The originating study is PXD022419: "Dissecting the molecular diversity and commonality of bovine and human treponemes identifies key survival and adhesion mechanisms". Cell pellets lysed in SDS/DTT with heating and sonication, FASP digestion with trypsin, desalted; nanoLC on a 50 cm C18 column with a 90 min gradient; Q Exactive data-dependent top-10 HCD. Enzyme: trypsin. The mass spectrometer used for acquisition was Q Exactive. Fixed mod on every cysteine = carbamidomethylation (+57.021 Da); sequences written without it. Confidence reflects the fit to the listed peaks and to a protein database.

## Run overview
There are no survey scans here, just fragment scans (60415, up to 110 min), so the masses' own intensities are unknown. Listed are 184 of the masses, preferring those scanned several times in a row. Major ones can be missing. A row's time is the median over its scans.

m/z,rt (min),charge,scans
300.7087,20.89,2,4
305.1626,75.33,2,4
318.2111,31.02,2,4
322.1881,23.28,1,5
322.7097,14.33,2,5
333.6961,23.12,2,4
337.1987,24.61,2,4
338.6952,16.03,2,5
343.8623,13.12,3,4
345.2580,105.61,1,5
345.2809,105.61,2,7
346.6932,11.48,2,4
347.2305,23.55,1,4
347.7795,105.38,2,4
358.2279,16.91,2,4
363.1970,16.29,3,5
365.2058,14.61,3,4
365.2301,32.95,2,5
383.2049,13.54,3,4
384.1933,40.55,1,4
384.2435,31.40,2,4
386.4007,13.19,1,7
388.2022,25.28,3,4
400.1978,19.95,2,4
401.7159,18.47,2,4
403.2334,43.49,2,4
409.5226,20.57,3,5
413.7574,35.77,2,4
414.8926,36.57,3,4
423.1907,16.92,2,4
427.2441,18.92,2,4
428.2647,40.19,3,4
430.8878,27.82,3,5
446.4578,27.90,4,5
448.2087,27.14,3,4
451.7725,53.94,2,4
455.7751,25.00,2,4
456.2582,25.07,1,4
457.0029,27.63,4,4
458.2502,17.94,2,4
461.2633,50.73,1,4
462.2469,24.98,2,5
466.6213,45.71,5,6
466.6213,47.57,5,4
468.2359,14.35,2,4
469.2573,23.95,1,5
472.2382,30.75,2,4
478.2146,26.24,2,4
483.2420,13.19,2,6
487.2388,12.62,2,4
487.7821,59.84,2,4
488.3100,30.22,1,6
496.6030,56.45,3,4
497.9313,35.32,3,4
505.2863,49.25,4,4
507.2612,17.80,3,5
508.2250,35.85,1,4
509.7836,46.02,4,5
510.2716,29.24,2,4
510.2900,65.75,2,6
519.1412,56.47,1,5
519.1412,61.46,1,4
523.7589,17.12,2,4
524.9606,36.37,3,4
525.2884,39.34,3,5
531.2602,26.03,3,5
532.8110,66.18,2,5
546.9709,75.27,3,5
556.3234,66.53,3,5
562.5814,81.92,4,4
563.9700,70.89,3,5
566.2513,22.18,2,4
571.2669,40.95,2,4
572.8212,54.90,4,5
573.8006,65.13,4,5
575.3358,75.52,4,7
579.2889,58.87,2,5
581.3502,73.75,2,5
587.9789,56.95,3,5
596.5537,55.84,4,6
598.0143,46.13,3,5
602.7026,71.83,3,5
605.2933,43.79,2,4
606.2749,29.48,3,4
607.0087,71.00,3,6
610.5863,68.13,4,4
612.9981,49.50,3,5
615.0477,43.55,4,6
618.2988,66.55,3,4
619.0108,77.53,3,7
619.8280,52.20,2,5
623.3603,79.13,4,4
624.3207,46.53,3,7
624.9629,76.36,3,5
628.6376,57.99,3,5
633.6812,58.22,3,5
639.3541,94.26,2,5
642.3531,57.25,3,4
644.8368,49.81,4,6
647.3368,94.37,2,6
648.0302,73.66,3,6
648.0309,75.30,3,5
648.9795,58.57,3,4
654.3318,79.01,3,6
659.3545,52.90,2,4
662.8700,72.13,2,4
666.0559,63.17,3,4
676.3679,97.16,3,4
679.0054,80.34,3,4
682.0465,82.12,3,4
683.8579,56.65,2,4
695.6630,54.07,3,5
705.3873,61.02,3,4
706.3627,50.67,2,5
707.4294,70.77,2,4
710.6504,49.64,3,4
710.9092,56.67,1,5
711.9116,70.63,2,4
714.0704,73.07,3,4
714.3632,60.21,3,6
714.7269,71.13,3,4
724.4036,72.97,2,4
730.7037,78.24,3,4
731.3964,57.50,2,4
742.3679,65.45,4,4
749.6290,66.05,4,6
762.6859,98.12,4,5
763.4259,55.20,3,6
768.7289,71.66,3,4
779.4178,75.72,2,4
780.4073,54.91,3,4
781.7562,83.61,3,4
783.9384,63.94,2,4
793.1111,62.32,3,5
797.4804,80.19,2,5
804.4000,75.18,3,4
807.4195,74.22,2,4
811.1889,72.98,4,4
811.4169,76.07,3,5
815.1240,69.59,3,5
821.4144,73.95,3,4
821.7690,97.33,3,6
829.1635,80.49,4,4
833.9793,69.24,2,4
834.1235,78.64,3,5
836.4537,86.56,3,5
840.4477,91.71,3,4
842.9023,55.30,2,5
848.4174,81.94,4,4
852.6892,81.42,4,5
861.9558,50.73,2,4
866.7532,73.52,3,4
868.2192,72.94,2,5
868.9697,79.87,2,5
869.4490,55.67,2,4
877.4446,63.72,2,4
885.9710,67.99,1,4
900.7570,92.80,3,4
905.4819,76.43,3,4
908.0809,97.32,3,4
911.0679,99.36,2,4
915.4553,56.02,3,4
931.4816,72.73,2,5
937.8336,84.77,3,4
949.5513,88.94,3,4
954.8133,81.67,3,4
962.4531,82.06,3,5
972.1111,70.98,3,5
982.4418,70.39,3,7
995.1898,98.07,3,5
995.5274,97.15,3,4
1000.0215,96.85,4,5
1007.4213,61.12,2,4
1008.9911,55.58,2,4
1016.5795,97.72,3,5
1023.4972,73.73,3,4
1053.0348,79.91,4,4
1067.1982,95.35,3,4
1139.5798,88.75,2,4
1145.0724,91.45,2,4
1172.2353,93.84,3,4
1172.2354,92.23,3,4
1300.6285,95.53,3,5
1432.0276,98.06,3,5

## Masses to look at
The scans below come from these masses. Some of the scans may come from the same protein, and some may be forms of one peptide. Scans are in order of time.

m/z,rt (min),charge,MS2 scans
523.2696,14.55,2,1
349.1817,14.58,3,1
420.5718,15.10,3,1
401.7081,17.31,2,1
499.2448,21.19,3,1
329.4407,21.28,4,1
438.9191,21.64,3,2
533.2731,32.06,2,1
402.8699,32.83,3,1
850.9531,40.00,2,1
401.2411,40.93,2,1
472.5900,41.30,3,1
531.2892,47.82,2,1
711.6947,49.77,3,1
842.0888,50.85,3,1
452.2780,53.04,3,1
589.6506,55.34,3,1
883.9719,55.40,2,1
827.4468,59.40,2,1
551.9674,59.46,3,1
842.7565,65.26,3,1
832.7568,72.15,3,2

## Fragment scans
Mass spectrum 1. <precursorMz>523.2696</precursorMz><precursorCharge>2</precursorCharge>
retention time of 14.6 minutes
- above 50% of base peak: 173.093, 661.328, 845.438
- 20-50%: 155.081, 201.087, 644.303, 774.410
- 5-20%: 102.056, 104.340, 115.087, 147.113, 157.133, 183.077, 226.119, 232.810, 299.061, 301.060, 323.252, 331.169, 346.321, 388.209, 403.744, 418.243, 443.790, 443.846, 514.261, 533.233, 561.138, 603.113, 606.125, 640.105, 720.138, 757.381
Rank 1: EAALNERDK (0.99)
Source protein: Ribonuclease Y (rny, A0A0B7GVG2, Treponema phagedenis)
Annotation: {"102.056": "a1+", "147.113": "y1+", "173.093": "a2+", "183.077": "b2-H2O+", "201.087": "b2+", "331.169": "y5++", "418.243": "y3+", "514.261": "prec-H2O++", "644.303": "y5-NH3+", "661.328": "y5+", "757.381": "y6-NH3+", "774.410": "y6+", "845.438": "y7+"}

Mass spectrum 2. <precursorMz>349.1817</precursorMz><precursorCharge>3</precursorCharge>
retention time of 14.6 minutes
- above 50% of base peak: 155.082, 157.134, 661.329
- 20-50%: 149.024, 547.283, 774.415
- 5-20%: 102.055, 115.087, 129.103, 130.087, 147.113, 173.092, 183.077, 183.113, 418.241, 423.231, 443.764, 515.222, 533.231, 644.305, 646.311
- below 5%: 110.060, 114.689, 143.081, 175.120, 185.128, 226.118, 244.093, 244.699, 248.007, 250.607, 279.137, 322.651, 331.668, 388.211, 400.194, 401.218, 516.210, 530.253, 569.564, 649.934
Same neutral mass as scan 1, at another charge and at about the same time. Recurring here: scan 1's y1+, y3+, y5+ and y6+.
Rank 1: EAALNERDK (0.99)
Source protein: Ribonuclease Y (rny, A0A0B7GVG2, Treponema phagedenis)
Annotation: {"102.055": "a1+", "115.087": "AA-CO internal", "129.103": "y1-H2O+", "130.087": "y1-NH3+", "143.081": "AA internal", "147.113": "y1+", "157.134": "AL-CO internal", "173.092": "a2+", "183.077": "b2-H2O+", "185.128": "AL internal", "244.093": "NE internal", "322.651": "y5-NH3++", "400.194": "NER internal", "401.218": "y3-NH3+", "418.241": "y3+", "423.231": "y7++", "515.222": "NERD internal", "530.253": "y4-NH3+", "547.283": "y4+", "644.305": "y5-NH3+", "661.329": "y5+", "774.415": "y6+"}

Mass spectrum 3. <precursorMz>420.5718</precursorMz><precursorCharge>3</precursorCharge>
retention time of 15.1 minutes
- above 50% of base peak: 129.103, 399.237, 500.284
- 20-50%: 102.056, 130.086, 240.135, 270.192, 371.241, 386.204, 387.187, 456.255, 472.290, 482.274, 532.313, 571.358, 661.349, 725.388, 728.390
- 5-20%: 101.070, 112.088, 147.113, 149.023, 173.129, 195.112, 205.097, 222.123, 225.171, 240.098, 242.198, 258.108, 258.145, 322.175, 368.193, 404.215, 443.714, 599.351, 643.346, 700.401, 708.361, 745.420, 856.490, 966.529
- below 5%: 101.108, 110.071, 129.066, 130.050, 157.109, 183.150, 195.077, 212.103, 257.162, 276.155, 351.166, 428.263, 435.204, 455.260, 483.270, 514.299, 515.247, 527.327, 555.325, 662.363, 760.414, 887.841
Rank 1: RLETVEKQEK (0.99)
Source protein: Ribonuclease Y (rny, A0A0B7GVG2, Treponema phagedenis)
Annotation: {"101.070": "immonium Q", "101.108": "immonium K", "102.056": "immonium E", "112.088": "immonium R-NH3", "129.103": "y1-H2O+", "130.086": "y1-NH3+", "147.113": "y1+", "240.098": "QE-H2O internal", "242.198": "a2+", "257.162": "KQ internal", "258.108": "QE internal", "258.145": "y2-H2O+", "270.192": "b2+", "276.155": "y2+", "322.175": "y5-H2O++", "371.241": "a3+", "386.204": "y3-H2O+", "387.187": "y3-NH3+", "399.237": "b3+", "404.215": "y3+", "472.290": "a4+", "482.274": "b4-H2O+", "500.284": "b4+", "514.299": "y4-H2O+", "515.247": "EKQE internal", "532.313": "y4+", "571.358": "a5+", "599.351": "b5+", "643.346": "y5-H2O+", "661.349": "y5+", "700.401": "a6+", "728.390": "b6+", "760.414": "y6+", "856.490": "b7+", "966.529": "b8-H2O+"}

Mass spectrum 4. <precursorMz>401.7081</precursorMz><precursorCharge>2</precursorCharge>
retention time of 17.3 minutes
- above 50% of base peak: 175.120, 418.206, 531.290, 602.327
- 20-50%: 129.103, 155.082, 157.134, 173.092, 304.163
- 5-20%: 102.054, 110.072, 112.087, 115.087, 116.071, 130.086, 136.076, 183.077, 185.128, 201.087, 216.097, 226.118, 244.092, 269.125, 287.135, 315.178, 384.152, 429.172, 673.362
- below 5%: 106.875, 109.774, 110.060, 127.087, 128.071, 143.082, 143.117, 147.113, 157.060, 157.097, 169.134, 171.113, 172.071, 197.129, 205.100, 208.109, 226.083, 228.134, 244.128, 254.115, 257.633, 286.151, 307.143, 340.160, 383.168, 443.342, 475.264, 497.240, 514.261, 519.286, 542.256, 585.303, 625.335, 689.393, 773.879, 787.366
Compared with scan 2, this peptide measures about 243.12 Da lighter. Moved by the same mass: that scan's y3+ to 175.120 (y1+ here), y4+ to 304.163 (y2+ here), y5+ to 418.206 (y3+ here), y6+ to 531.290 (y4+ here).
Rank 1: EAALNER (0.99)
Source protein: Ribonuclease Y (rny, A0A0B7GVG2, Treponema phagedenis)
Annotation: {"102.054": "a1+", "112.087": "immonium R-NH3", "115.087": "AA-CO internal", "143.082": "AA internal", "157.134": "AL-CO internal", "173.092": "a2+", "175.120": "y1+", "183.077": "b2-H2O+", "185.128": "AL internal", "201.087": "b2+", "216.097": "NE-CO internal", "226.083": "NE-H2O internal", "228.134": "LN internal", "244.092": "NE internal", "244.128": "a3+", "254.115": "b3-H2O+", "257.633": "y4-NH3++", "286.151": "y2-H2O+", "287.135": "y2-NH3+", "304.163": "y2+", "418.206": "y3+", "514.261": "y4-NH3+", "531.290": "y4+", "585.303": "y5-NH3+", "602.327": "y5+", "673.362": "y6+"}

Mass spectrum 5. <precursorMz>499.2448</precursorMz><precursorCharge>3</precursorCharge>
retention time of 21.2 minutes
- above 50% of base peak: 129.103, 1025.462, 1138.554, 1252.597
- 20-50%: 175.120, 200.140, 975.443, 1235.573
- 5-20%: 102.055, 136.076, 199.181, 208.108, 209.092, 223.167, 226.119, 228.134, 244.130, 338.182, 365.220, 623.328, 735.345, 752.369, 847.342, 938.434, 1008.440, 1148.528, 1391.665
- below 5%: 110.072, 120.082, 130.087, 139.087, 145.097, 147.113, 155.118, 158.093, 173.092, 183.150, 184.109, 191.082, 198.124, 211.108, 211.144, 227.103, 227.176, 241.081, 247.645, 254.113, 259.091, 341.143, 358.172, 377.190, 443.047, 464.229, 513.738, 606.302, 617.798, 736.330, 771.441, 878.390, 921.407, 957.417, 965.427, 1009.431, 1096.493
Rank 1: DKNLSGEEERYR (0.99)
Source protein: Ribonuclease Y (rny, A0A0B7GVG2, Treponema phagedenis)
Annotation: {"102.055": "immonium E", "136.076": "immonium Y", "158.093": "y1-NH3+", "175.120": "y1+", "200.140": "NL-CO internal", "226.119": "b2-H2O+", "227.103": "b2-NH3+", "228.134": "NL internal", "241.081": "EE-H2O internal", "244.130": "b2+", "247.645": "y3++", "259.091": "EE internal", "338.182": "y2+", "341.143": "b3-NH3+", "358.172": "b3+", "606.302": "y4-NH3+", "617.798": "y10-H2O++", "623.328": "y4+", "735.345": "y5-NH3+", "752.369": "y5+", "921.407": "y7-NH3+", "938.434": "y7+", "1008.440": "y8-NH3+", "1025.462": "y8+", "1138.554": "y9+", "1235.573": "y10-NH3+", "1252.597": "y10+"}

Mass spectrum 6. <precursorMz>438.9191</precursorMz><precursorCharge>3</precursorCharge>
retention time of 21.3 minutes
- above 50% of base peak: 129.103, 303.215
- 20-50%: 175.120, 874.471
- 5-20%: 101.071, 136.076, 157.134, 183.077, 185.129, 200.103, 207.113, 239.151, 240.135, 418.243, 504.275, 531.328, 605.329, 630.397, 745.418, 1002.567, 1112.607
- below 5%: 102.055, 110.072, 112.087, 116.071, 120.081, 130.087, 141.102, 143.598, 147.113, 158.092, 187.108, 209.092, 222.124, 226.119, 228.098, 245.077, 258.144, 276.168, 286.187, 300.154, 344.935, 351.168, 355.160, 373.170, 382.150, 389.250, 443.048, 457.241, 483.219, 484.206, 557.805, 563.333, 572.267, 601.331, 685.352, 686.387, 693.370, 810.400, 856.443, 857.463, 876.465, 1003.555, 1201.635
Rank 1: LAQKEDVLDKR (0.99)
Source protein: Ribonuclease Y (rny, A0A0B7GVG2, Treponema phagedenis)
Annotation: {"101.071": "immonium Q", "102.055": "immonium E", "112.087": "immonium R-NH3", "143.598": "y2-NH3++", "157.134": "a2+", "158.092": "y1-NH3+", "175.120": "y1+", "185.129": "b2+", "200.103": "AQ internal", "240.135": "KE-H2O internal", "245.077": "ED internal", "258.144": "KE internal", "286.187": "y2-NH3+", "303.215": "y2+", "355.160": "KED-H2O internal", "373.170": "KED internal", "418.243": "y3+", "457.241": "AQKE internal", "531.328": "y4+", "601.331": "y10++", "630.397": "y5+", "685.352": "b6+", "745.418": "y6+", "856.443": "y7-H2O+", "874.471": "y7+", "1002.567": "y8+", "1112.607": "y9-H2O+"}

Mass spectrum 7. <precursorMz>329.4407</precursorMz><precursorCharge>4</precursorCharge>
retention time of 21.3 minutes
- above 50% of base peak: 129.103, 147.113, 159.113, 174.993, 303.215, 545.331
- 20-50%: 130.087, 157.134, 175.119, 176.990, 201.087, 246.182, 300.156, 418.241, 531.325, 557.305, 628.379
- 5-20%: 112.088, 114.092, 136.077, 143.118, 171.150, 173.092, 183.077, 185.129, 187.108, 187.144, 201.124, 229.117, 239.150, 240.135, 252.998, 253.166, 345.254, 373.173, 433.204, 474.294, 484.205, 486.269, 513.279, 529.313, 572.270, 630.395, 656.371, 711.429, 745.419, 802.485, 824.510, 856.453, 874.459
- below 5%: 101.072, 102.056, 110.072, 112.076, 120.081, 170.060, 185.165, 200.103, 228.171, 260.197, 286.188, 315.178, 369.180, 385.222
Same neutral mass as scan 6, in a different charge state and at about the same time. Recurring here: scan 6's b2+, y1+, y2+, y3+, y4+, y5+, y6+ and y7+.
Rank 1: LAQKEDVLDKR (0.99)
Source protein: Ribonuclease Y (rny, A0A0B7GVG2, Treponema phagedenis)
Annotation: {"101.072": "immonium Q", "102.056": "immonium E", "112.088": "immonium R-NH3", "157.134": "a2+", "175.119": "y1+", "185.129": "b2+", "286.188": "y2-NH3+", "303.215": "y2+", "373.173": "KED internal", "418.241": "y3+", "531.325": "y4+", "557.305": "y9-NH3++", "630.395": "y5+", "745.419": "y6+", "856.453": "y7-H2O+", "874.459": "y7+"}

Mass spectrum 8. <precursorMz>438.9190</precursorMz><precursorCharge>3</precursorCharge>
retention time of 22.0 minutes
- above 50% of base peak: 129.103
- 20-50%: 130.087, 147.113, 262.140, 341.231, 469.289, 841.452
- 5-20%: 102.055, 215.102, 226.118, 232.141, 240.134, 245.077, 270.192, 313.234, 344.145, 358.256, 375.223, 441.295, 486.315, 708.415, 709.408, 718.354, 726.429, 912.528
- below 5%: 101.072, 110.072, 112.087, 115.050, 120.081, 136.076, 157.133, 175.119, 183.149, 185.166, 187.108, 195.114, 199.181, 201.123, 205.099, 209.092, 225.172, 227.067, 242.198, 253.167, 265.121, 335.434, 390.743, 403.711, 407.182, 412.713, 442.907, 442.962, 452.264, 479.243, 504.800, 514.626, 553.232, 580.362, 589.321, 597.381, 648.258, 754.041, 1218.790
Rank 1: RLAQKEDVLDK (0.99)
Source protein: Ribonuclease Y (rny, A0A0B7GVG2, Treponema phagedenis)
Annotation: {"101.072": "immonium Q", "102.055": "immonium E", "112.087": "immonium R-NH3", "129.103": "y1-H2O+", "130.087": "y1-NH3+", "147.113": "y1+", "187.108": "DV-CO internal", "215.102": "DV internal", "227.067": "ED-H2O internal", "242.198": "a2+", "245.077": "ED internal", "253.167": "b2-NH3+", "262.140": "y2+", "270.192": "b2+", "313.234": "a3+", "341.231": "b3+", "344.145": "EDV internal", "375.223": "y3+", "412.713": "b7-NH3++", "441.295": "a4+", "452.264": "b4-NH3+", "469.289": "b4+", "479.243": "y8-NH3++", "580.362": "b5-NH3+", "589.321": "y5+", "597.381": "b5+", "708.415": "b6-H2O+", "709.408": "b6-NH3+", "718.354": "y6+", "726.429": "b6+", "841.452": "b7+"}

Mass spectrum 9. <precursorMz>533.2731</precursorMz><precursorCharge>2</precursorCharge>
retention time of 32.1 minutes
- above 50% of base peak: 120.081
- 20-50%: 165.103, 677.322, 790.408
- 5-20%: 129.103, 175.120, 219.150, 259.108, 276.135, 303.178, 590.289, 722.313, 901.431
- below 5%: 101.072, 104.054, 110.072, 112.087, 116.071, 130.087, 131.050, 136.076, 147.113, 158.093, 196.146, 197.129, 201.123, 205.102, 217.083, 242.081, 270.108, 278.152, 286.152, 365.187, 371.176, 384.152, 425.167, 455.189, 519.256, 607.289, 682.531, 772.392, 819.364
Rank 1: FQLSASEQR (0.99)
Source protein: Ribonuclease Y (rny, A0A0B7GVG2, Treponema phagedenis)
Annotation: {"101.072": "immonium Q", "112.087": "immonium R-NH3", "120.081": "immonium F", "158.093": "y1-NH3+", "175.120": "y1+", "201.123": "LS internal", "217.083": "SE internal", "259.108": "b2-NH3+", "276.135": "b2+", "286.152": "y2-NH3+", "303.178": "y2+", "519.256": "y4+", "590.289": "y5+", "677.322": "y6+", "772.392": "y7-H2O+", "790.408": "y7+", "901.431": "y8-NH3+"}

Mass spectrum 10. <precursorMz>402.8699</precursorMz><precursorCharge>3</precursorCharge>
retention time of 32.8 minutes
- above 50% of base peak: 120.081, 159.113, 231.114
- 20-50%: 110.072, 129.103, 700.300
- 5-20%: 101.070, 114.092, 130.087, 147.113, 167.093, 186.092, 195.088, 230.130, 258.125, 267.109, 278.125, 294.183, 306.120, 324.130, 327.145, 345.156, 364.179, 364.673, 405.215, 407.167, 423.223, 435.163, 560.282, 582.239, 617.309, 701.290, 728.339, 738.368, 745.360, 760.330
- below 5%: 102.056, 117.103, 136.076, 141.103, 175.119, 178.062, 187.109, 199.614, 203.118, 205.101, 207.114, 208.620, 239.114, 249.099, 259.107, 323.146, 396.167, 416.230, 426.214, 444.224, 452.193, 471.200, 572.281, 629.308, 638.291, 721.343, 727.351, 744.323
Rank 1: QFSVQGHEFK (0.99)
Source protein: 4-phosphoerythronate dehydrogenase (pdxB, A0A0B7GYK1, Treponema phagedenis)
Annotation: {"101.070": "a1+", "102.056": "immonium E", "110.072": "immonium H", "120.081": "immonium F", "129.103": "y1-H2O+", "130.087": "y1-NH3+", "147.113": "y1+", "159.113": "SV-CO internal", "167.093": "GH-CO internal", "187.109": "SV internal", "195.088": "GH internal", "239.114": "HE-CO internal", "249.099": "HE-H2O internal", "258.125": "b2-H2O+", "259.107": "b2-NH3+", "267.109": "HE internal", "294.183": "y2+", "306.120": "GHE-H2O internal", "323.146": "QGH internal", "324.130": "GHE internal", "345.156": "b3-H2O+", "364.179": "y6-H2O++", "364.673": "y6-NH3++", "405.215": "y3-H2O+", "423.223": "y3+", "444.224": "b4-H2O+", "471.200": "GHEF internal", "560.282": "y4+", "572.281": "b5-H2O+", "617.309": "y5+", "629.308": "b6-H2O+", "727.351": "y6-H2O+", "728.339": "y6-NH3+", "745.360": "y6+"}

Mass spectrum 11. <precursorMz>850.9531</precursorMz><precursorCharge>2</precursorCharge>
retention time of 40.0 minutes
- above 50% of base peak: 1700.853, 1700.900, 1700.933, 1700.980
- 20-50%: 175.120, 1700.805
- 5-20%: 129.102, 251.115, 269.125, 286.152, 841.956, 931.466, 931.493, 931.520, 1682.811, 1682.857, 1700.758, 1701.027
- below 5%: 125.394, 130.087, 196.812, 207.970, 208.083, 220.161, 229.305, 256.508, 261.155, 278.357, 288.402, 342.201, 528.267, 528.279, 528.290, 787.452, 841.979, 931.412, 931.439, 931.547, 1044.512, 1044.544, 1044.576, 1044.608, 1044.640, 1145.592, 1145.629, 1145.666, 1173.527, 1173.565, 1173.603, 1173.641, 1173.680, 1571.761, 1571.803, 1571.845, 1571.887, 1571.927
Rank 1: ERLEEISGLTQAQAR (0.90)
Source protein: Ribonuclease Y (rny, A0A0B7GVG2, Treponema phagedenis)
Annotation: {"175.120": "y1+", "269.125": "b2-NH3+", "286.152": "b2+", "528.279": "b4+", "787.452": "y7+", "841.956": "prec-H2O++", "931.493": "y9+", "1044.576": "y10+", "1173.603": "y11+", "1571.845": "y14+", "1700.900": "prec+"}

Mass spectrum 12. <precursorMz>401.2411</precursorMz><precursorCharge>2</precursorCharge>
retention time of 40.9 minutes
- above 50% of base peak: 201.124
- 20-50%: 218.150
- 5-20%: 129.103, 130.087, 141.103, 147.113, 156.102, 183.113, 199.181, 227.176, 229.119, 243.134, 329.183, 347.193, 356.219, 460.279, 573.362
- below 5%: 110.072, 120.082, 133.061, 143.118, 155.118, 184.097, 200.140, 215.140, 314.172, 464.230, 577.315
Rank 1: DILLEAK (0.99)
Source protein: Ribonuclease Y (rny, A0A0B7GVG2, Treponema phagedenis)
Annotation: {"129.103": "y1-H2O+", "130.087": "y1-NH3+", "147.113": "y1+", "199.181": "IL-CO internal", "200.140": "y2-H2O+", "201.124": "a2+", "215.140": "LE-CO internal", "218.150": "y2+", "227.176": "IL internal", "229.119": "b2+", "243.134": "LE internal", "314.172": "LEA internal", "329.183": "y3-H2O+", "347.193": "y3+", "356.219": "LLE internal", "460.279": "y4+", "573.362": "y5+"}

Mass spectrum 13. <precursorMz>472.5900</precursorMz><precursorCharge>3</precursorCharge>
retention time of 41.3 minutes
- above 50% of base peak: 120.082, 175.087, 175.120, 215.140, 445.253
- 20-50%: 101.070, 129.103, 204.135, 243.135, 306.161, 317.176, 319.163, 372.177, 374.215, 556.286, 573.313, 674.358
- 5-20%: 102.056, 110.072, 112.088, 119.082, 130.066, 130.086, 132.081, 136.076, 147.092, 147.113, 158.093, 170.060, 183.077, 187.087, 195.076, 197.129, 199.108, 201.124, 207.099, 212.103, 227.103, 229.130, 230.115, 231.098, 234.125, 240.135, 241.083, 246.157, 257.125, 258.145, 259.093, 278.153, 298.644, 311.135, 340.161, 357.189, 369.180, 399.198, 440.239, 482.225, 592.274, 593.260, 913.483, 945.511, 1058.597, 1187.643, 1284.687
Rank 1: LEEISGLTQAQAR (0.99)
Source protein: Ribonuclease Y (rny, A0A0B7GVG2, Treponema phagedenis)
Annotation: {"101.070": "immonium Q", "102.056": "immonium E", "112.088": "immonium R-NH3", "158.093": "y1-NH3+", "175.120": "y1+", "215.140": "a2+", "229.130": "y2-NH3+", "240.135": "ISG-H2O internal", "243.135": "b2+", "246.157": "y2+", "258.145": "ISG internal", "357.189": "y3-NH3+", "372.177": "b3+", "374.215": "y3+", "399.198": "QAQA internal", "445.253": "y4+", "556.286": "y5-NH3+", "573.313": "y5+", "674.358": "y6+", "913.483": "y9-H2O+"}

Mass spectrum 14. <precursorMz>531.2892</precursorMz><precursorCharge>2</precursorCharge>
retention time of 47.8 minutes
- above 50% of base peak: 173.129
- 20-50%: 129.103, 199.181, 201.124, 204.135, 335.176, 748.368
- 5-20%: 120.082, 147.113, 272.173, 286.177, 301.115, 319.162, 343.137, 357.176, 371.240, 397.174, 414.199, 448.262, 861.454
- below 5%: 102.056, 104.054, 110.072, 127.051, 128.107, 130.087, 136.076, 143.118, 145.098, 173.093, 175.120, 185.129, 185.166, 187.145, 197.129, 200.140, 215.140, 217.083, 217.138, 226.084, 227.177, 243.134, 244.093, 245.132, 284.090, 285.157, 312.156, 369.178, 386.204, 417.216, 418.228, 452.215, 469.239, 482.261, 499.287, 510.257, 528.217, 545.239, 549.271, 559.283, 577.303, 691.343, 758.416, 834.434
Rank 1: SLIGNELMGK (0.99)
Source protein: 4-phosphoerythronate dehydrogenase (pdxB, A0A0B7GYK1, Treponema phagedenis)
Annotation: {"102.056": "immonium E", "104.054": "immonium M", "129.103": "y1-H2O+", "130.087": "y1-NH3+", "147.113": "y1+", "173.129": "a2+", "199.181": "LI-CO internal", "201.124": "b2+", "204.135": "y2+", "215.140": "EL-CO internal", "217.138": "LM-CO internal", "226.084": "NE-H2O internal", "227.177": "LI internal", "243.134": "EL internal", "244.093": "NE internal", "245.132": "LM internal", "285.157": "IGN internal", "301.115": "GNE internal", "335.176": "y3+", "357.176": "NEL internal", "414.199": "IGNE internal", "448.262": "y4+", "577.303": "y5+", "691.343": "y6+", "748.368": "y7+", "861.454": "y8+"}

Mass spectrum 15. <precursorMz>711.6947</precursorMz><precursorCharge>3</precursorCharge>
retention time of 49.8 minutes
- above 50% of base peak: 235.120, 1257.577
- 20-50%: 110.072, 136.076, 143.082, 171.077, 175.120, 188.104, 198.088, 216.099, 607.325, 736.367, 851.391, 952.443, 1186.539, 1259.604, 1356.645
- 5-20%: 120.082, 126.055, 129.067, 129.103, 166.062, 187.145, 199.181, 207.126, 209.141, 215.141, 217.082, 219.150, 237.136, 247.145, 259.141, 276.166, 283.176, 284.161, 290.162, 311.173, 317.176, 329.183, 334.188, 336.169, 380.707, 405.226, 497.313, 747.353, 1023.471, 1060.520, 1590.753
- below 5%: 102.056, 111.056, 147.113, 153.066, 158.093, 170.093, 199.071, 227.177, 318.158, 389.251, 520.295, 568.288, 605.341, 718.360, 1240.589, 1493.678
Rank 1: NTILTPHVAYATDESMITR (0.99)
Source protein: 4-phosphoerythronate dehydrogenase (pdxB, A0A0B7GYK1, Treponema phagedenis)
Annotation: {"102.056": "immonium E", "110.072": "immonium H", "136.076": "immonium Y", "158.093": "y1-NH3+", "175.120": "y1+", "187.145": "TI-CO internal", "188.104": "a2+", "198.088": "b2-H2O+", "199.071": "b2-NH3+", "199.181": "IL-CO internal", "207.126": "PH-CO internal", "209.141": "HV-CO internal", "215.141": "TI internal", "216.099": "b2+", "217.082": "TD internal", "227.177": "IL internal", "235.120": "PH internal", "237.136": "HV internal", "259.141": "y2-NH3+", "276.166": "y2+", "311.173": "b3-H2O+", "318.158": "TPH-H2O internal", "329.183": "b3+", "334.188": "PHV internal", "336.169": "TPH internal", "380.707": "b7-NH3++", "389.251": "y3+", "405.226": "PHVA internal", "520.295": "y4+", "568.288": "PHVAY internal", "607.325": "y5+", "718.360": "y6-H2O+", "736.367": "y6+", "747.353": "y13++", "851.391": "y7+", "952.443": "y8+", "1023.471": "y9+", "1186.539": "y10+", "1257.577": "y11+", "1356.645": "y12+", "1590.753": "y14+"}

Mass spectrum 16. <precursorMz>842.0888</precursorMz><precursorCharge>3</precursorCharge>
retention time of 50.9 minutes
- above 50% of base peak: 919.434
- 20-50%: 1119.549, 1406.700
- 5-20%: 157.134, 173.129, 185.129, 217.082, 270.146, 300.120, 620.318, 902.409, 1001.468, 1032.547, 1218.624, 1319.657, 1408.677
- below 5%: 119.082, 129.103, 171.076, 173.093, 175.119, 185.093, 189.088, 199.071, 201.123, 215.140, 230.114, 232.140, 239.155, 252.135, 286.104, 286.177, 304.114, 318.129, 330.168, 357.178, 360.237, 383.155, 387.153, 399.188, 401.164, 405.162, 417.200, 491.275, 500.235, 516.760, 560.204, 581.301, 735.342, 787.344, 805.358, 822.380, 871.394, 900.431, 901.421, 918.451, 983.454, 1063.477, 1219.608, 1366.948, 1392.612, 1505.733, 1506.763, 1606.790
Rank 1: LATDTTSDITVSTVSLPSDEMKGR (0.99)
Source protein: Ribonuclease Y (rny, A0A0B7GVG2, Treponema phagedenis)
Annotation: {"157.134": "a2+", "171.076": "TS-H2O internal", "173.093": "AT internal", "173.129": "TV-CO internal", "175.119": "y1+", "185.093": "PS internal", "185.129": "b2+", "189.088": "TS internal", "199.071": "TD-H2O internal", "201.123": "TV internal", "215.140": "IT internal", "217.082": "TD internal", "232.140": "y2+", "286.104": "TSD-H2O internal", "286.177": "b3+", "300.120": "PSD internal", "304.114": "TSD internal", "318.129": "TDT internal", "330.168": "DIT internal", "360.237": "y3+", "405.162": "DTTS internal", "417.200": "TSDI internal", "491.275": "y4+", "516.760": "y9++", "560.204": "PSDEM internal", "620.318": "y5+", "735.342": "y6+", "787.344": "b8-H2O+", "805.358": "b8+", "822.380": "y7+", "900.431": "b9-H2O+", "901.421": "y8-H2O+", "902.409": "y8-NH3+", "918.451": "b9+", "919.434": "y8+", "1001.468": "b10-H2O+", "1119.549": "y10+", "1218.624": "y11+", "1319.657": "y12+", "1406.700": "y13+", "1606.790": "y15+"}

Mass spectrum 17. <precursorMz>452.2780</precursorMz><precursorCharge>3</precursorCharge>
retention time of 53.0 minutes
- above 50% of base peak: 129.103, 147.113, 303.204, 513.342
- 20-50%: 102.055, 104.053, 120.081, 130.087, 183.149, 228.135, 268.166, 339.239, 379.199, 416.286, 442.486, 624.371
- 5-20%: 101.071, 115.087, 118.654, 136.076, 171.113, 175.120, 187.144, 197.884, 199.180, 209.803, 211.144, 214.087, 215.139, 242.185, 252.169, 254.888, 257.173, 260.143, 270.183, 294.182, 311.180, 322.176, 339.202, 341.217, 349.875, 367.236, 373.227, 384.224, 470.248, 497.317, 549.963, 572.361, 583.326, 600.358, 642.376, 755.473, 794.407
Rank 1: MKINLIEPLGVK (0.99)
Source protein: 4-phosphoerythronate dehydrogenase (pdxB, A0A0B7GYK1, Treponema phagedenis)
Annotation: {"102.055": "immonium E", "104.053": "immonium M", "129.103": "y1-H2O+", "130.087": "y1-NH3+", "147.113": "y1+", "171.113": "LG internal", "183.149": "PL-CO internal", "211.144": "PL internal", "228.135": "IN internal", "242.185": "KI internal", "257.173": "y5++", "260.143": "b2+", "268.166": "PLG internal", "270.183": "LGV internal", "303.204": "y3+", "341.217": "INL internal", "367.236": "PLGV internal", "373.227": "b3+", "416.286": "y4+", "470.248": "b4-NH3+", "513.342": "y5+", "572.361": "a5+", "583.326": "b5-NH3+", "600.358": "b5+", "624.371": "y6-H2O+", "642.376": "y6+", "755.473": "y7+"}

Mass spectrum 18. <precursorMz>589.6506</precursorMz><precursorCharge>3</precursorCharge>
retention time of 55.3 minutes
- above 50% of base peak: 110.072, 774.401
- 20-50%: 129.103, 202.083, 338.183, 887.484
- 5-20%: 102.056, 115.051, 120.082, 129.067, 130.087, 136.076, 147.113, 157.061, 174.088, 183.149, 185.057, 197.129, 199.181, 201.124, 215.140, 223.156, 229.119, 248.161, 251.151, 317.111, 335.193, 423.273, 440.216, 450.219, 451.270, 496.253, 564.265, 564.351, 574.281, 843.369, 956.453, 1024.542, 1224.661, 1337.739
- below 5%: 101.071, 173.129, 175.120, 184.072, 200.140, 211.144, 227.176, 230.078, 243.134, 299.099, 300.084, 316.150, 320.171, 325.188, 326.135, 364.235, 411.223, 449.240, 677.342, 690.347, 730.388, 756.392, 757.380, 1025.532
Rank 1: NSDIISLHLPLNDSTK (0.99)
Source protein: 4-phosphoerythronate dehydrogenase (pdxB, A0A0B7GYK1, Treponema phagedenis)
Annotation: {"110.072": "immonium H", "129.103": "y1-H2O+", "130.087": "y1-NH3+", "147.113": "y1+", "173.129": "IS-CO internal", "174.088": "a2+", "183.149": "LP-CO internal", "184.072": "b2-H2O+", "185.057": "b2-NH3+", "199.181": "II-CO internal", "201.124": "IS internal", "202.083": "b2+", "211.144": "LP internal", "223.156": "LH-CO internal", "227.176": "II internal", "229.119": "DI internal", "230.078": "ND internal", "248.161": "y2+", "251.151": "LH internal", "299.099": "b3-H2O+", "300.084": "b3-NH3+", "316.150": "SDI internal", "317.111": "b3+", "320.171": "SLH-H2O internal", "325.188": "PLN internal", "335.193": "y3+", "338.183": "SLH internal", "364.235": "LHL internal", "440.216": "PLND internal", "450.219": "y4+", "451.270": "ISLH internal", "564.265": "y5+", "677.342": "y6+", "756.392": "y7-H2O+", "757.380": "y7-NH3+", "774.401": "y7+", "887.484": "y8+", "1024.542": "y9+", "1224.661": "y11+", "1337.739": "y12+"}

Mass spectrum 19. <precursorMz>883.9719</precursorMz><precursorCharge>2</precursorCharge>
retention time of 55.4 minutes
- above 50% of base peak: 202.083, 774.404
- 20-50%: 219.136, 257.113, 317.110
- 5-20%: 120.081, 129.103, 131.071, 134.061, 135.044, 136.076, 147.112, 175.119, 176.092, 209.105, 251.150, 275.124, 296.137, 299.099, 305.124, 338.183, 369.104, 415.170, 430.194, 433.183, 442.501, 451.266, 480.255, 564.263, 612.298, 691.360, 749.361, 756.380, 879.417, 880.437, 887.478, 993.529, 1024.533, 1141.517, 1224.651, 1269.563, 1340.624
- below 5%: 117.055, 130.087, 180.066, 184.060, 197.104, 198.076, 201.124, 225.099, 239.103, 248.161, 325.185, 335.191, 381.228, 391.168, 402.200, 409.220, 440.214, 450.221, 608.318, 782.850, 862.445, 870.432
Same neutral mass as scan 18, at another charge and at about the same time. Recurring here: that scan's y2+, y3+, y4+, y5+, y7+, y8+, y9+ and y11+.
Rank 1: NSDIISLHLPLNDSTK (0.99)
Source protein: 4-phosphoerythronate dehydrogenase (pdxB, A0A0B7GYK1, Treponema phagedenis)
Annotation: {"129.103": "y1-H2O+", "130.087": "y1-NH3+", "147.112": "y1+", "201.124": "IS internal", "202.083": "b2+", "248.161": "y2+", "251.150": "LH internal", "299.099": "b3-H2O+", "317.110": "b3+", "325.185": "PLN internal", "335.191": "y3+", "338.183": "SLH internal", "402.200": "a4+", "430.194": "b4+", "440.214": "PLND internal", "450.221": "y4+", "451.266": "ISLH internal", "564.263": "y5+", "612.298": "b6-H2O+", "756.380": "y7-H2O+", "774.404": "y7+", "862.445": "b8-H2O+", "880.437": "b8+", "887.478": "y8+", "993.529": "b9+", "1024.533": "y9+", "1224.651": "y11+"}

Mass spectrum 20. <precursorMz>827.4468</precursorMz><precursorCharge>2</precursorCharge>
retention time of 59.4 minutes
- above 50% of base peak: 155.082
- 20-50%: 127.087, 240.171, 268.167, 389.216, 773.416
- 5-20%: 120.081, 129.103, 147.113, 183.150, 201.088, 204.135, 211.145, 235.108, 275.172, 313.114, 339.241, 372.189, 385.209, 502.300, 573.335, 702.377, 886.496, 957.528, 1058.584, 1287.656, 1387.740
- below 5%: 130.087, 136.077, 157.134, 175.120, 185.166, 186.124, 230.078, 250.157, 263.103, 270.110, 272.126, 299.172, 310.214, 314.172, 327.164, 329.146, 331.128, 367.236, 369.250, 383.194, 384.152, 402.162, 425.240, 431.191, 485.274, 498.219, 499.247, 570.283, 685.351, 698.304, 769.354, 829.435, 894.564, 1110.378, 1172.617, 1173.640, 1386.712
Rank 1: GPIVDNTALAEALNAGK (0.99)
Source protein: 4-phosphoerythronate dehydrogenase (pdxB, A0A0B7GYK1, Treponema phagedenis)
Annotation: {"127.087": "a2+", "129.103": "y1-H2O+", "130.087": "y1-NH3+", "147.113": "y1+", "155.082": "b2+", "183.150": "PI-CO internal", "186.124": "y2-H2O+", "201.088": "AE internal", "204.135": "y2+", "211.145": "PI internal", "230.078": "DN internal", "240.171": "a3+", "250.157": "b3-H2O+", "268.167": "b3+", "272.126": "AEA internal", "275.172": "y3+", "299.172": "ALN internal", "310.214": "PIV internal", "313.114": "DNT-H2O internal", "314.172": "LAE internal", "329.146": "VDN internal", "331.128": "DNT internal", "339.241": "a4+", "367.236": "b4+", "372.189": "y4-NH3+", "385.209": "ALAE internal", "389.216": "y4+", "402.162": "DNTA internal", "425.240": "PIVD internal", "485.274": "y5-NH3+", "502.300": "y5+", "573.335": "y6+", "685.351": "y7-NH3+", "702.377": "y7+", "773.416": "y8+", "886.496": "y9+", "957.528": "y10+", "1058.584": "y11+", "1172.617": "y12+", "1287.656": "y13+", "1386.712": "y14+"}

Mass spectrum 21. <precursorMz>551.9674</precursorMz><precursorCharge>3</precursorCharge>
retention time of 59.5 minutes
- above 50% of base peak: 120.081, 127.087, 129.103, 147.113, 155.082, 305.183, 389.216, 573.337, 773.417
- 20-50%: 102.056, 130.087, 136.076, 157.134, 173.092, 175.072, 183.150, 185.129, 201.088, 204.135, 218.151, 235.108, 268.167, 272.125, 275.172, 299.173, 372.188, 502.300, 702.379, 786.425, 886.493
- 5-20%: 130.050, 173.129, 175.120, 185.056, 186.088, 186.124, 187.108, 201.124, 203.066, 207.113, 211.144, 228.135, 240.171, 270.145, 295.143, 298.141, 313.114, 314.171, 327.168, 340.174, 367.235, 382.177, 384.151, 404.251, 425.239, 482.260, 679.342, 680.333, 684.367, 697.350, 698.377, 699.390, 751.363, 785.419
The same neutral mass as scan 20, in a different charge state and at about the same time. Shared peaks include scan 20's y1+, y2+, y3+, y4+, y5+, y6+, y7+ and y8+.
Rank 1: GPIVDNTALAEALNAGK (0.99)
Source protein: 4-phosphoerythronate dehydrogenase (pdxB, A0A0B7GYK1, Treponema phagedenis)
Annotation: {"102.056": "immonium E", "127.087": "a2+", "129.103": "y1-H2O+", "130.087": "y1-NH3+", "147.113": "y1+", "155.082": "b2+", "157.134": "AL-CO internal", "173.092": "TA internal", "183.150": "PI-CO internal", "185.129": "AL internal", "186.088": "NA internal", "186.124": "y2-H2O+", "187.108": "y2-NH3+", "201.088": "AE internal", "204.135": "y2+", "211.144": "PI internal", "228.135": "LN internal", "240.171": "a3+", "268.167": "b3+", "272.125": "AEA internal", "275.172": "y3+", "299.173": "ALN internal", "314.171": "LAE internal", "367.235": "b4+", "372.188": "y4-NH3+", "389.216": "y4+", "425.239": "PIVD internal", "482.260": "b5+", "502.300": "y5+", "573.337": "y6+", "679.342": "b7-H2O+", "680.333": "b7-NH3+", "684.367": "y7-H2O+", "697.350": "b7+", "702.379": "y7+", "751.363": "b8-NH3+", "773.417": "y8+"}

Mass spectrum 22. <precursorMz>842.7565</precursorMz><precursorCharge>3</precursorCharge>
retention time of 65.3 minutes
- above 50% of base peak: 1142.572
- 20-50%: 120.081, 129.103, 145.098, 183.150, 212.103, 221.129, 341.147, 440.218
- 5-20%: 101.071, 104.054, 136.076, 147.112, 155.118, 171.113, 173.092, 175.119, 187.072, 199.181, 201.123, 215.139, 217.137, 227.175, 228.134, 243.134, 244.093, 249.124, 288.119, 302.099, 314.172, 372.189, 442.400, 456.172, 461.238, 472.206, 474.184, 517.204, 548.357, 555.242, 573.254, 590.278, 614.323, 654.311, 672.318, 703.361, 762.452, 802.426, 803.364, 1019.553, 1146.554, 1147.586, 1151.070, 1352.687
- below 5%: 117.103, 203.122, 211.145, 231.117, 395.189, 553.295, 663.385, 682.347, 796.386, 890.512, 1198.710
Rank 1: TADADVVMIGSNPLPNEVIENAEK (0.99)
Source protein: 4-phosphoerythronate dehydrogenase (pdxB, A0A0B7GYK1, Treponema phagedenis)
Annotation: {"104.054": "immonium M", "129.103": "y1-H2O+", "145.098": "a2+", "147.112": "y1+", "171.113": "IG internal", "173.092": "b2+", "183.150": "PL-CO internal", "187.072": "AD internal", "211.145": "PL internal", "212.103": "NP internal", "215.139": "IE-CO internal", "231.117": "y4++", "243.134": "IE internal", "244.093": "NE internal", "288.119": "b3+", "302.099": "DAD internal", "314.172": "DVV internal", "341.147": "b4-H2O+", "372.189": "IGSN internal", "456.172": "b5-H2O+", "461.238": "y4+", "474.184": "b5+", "553.295": "PNEVI internal", "555.242": "b6-H2O+", "573.254": "b6+", "590.278": "y5+", "654.311": "b7-H2O+", "672.318": "b7+", "703.361": "y6+", "802.426": "y7+", "803.364": "b8+", "1142.572": "y10+", "1352.687": "y12+"}

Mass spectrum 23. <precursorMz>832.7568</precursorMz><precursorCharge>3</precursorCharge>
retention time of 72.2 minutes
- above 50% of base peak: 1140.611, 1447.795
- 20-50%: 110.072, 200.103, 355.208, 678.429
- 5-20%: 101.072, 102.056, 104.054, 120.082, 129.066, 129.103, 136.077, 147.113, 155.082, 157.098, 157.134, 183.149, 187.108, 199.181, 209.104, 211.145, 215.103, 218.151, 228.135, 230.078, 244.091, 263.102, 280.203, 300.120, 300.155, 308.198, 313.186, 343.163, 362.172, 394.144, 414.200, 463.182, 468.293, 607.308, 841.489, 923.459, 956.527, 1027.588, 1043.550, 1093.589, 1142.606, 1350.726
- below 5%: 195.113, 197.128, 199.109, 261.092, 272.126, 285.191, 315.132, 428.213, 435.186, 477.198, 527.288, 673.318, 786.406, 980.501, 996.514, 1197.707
Rank 1: GAAIDVFDMEPPIPSDYPLLHAK (0.99)
Source protein: 4-phosphoerythronate dehydrogenase (pdxB, A0A0B7GYK1, Treponema phagedenis)
Annotation: {"101.072": "a2+", "102.056": "immonium E", "104.054": "immonium M", "110.072": "immonium H", "120.082": "immonium F", "129.066": "b2+", "129.103": "y1-H2O+", "136.077": "immonium Y", "147.113": "y1+", "183.149": "PI-CO internal", "187.108": "DV-CO internal", "195.113": "PP internal", "200.103": "b3+", "209.104": "HA internal", "211.145": "PI internal", "215.103": "DV internal", "218.151": "y2+", "261.092": "ME internal", "263.102": "FD internal", "285.191": "a4+", "300.120": "PSD internal", "300.155": "AID internal", "308.198": "PPI internal", "313.186": "b4+", "355.208": "y3+", "362.172": "DVF internal", "394.144": "FDM internal", "428.213": "b5+", "463.182": "PSDY internal", "468.293": "y4+", "477.198": "DVFD internal", "527.288": "b6+", "607.308": "PPIPSD internal", "673.318": "PIPSDY internal", "678.429": "y6+", "841.489": "y7+", "956.527": "y8+", "1043.550": "y9+", "1140.611": "y10+", "1350.726": "y12+", "1447.795": "y13+"}

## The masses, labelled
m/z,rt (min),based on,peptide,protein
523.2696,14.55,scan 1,EAALNERDK,rny
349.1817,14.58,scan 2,EAALNERDK,rny
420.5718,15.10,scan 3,RLETVEKQEK,rny
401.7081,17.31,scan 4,EAALNER,rny
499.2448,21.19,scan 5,DKNLSGEEERYR,rny
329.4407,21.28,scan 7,LAQKEDVLDKR,rny
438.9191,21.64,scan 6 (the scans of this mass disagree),LAQKEDVLDKR,rny
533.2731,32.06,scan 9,FQLSASEQR,rny
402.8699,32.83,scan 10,QFSVQGHEFK,pdxB
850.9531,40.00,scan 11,ERLEEISGLTQAQAR,rny
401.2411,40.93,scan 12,DILLEAK,rny
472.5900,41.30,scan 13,LEEISGLTQAQAR,rny
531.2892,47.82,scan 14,SLIGNELMGK,pdxB
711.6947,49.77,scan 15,NTILTPHVAYATDESMITR,pdxB
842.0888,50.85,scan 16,LATDTTSDITVSTVSLPSDEMKGR,rny
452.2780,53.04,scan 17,MKINLIEPLGVK,pdxB
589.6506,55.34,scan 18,NSDIISLHLPLNDSTK,pdxB
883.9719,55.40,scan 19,NSDIISLHLPLNDSTK,pdxB
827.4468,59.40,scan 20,GPIVDNTALAEALNAGK,pdxB
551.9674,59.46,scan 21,GPIVDNTALAEALNAGK,pdxB
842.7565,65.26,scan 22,TADADVVMIGSNPLPNEVIENAEK,pdxB
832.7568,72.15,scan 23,GAAIDVFDMEPPIPSDYPLLHAK,pdxB

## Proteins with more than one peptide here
- Scans 1, 2, 3, 4, 5, 6, 7, 8, 9, 11, 12, 13 and 16: 11 peptides of Ribonuclease Y (rny, A0A0B7GVG2, Treponema phagedenis). These scans cover residues 29-37, 55-61, 88-108, 114-147 and 192-215 of its 511 residues.
- Scans 10, 14, 15, 17, 18, 19, 20, 21, 22 and 23: 8 peptides of 4-phosphoerythronate dehydrogenase (pdxB, A0A0B7GYK1, Treponema phagedenis). These scans cover residues 1-12, 22-31, 47-70, 137-146, 198-213, 236-252 and 255-296 of its 318 residues.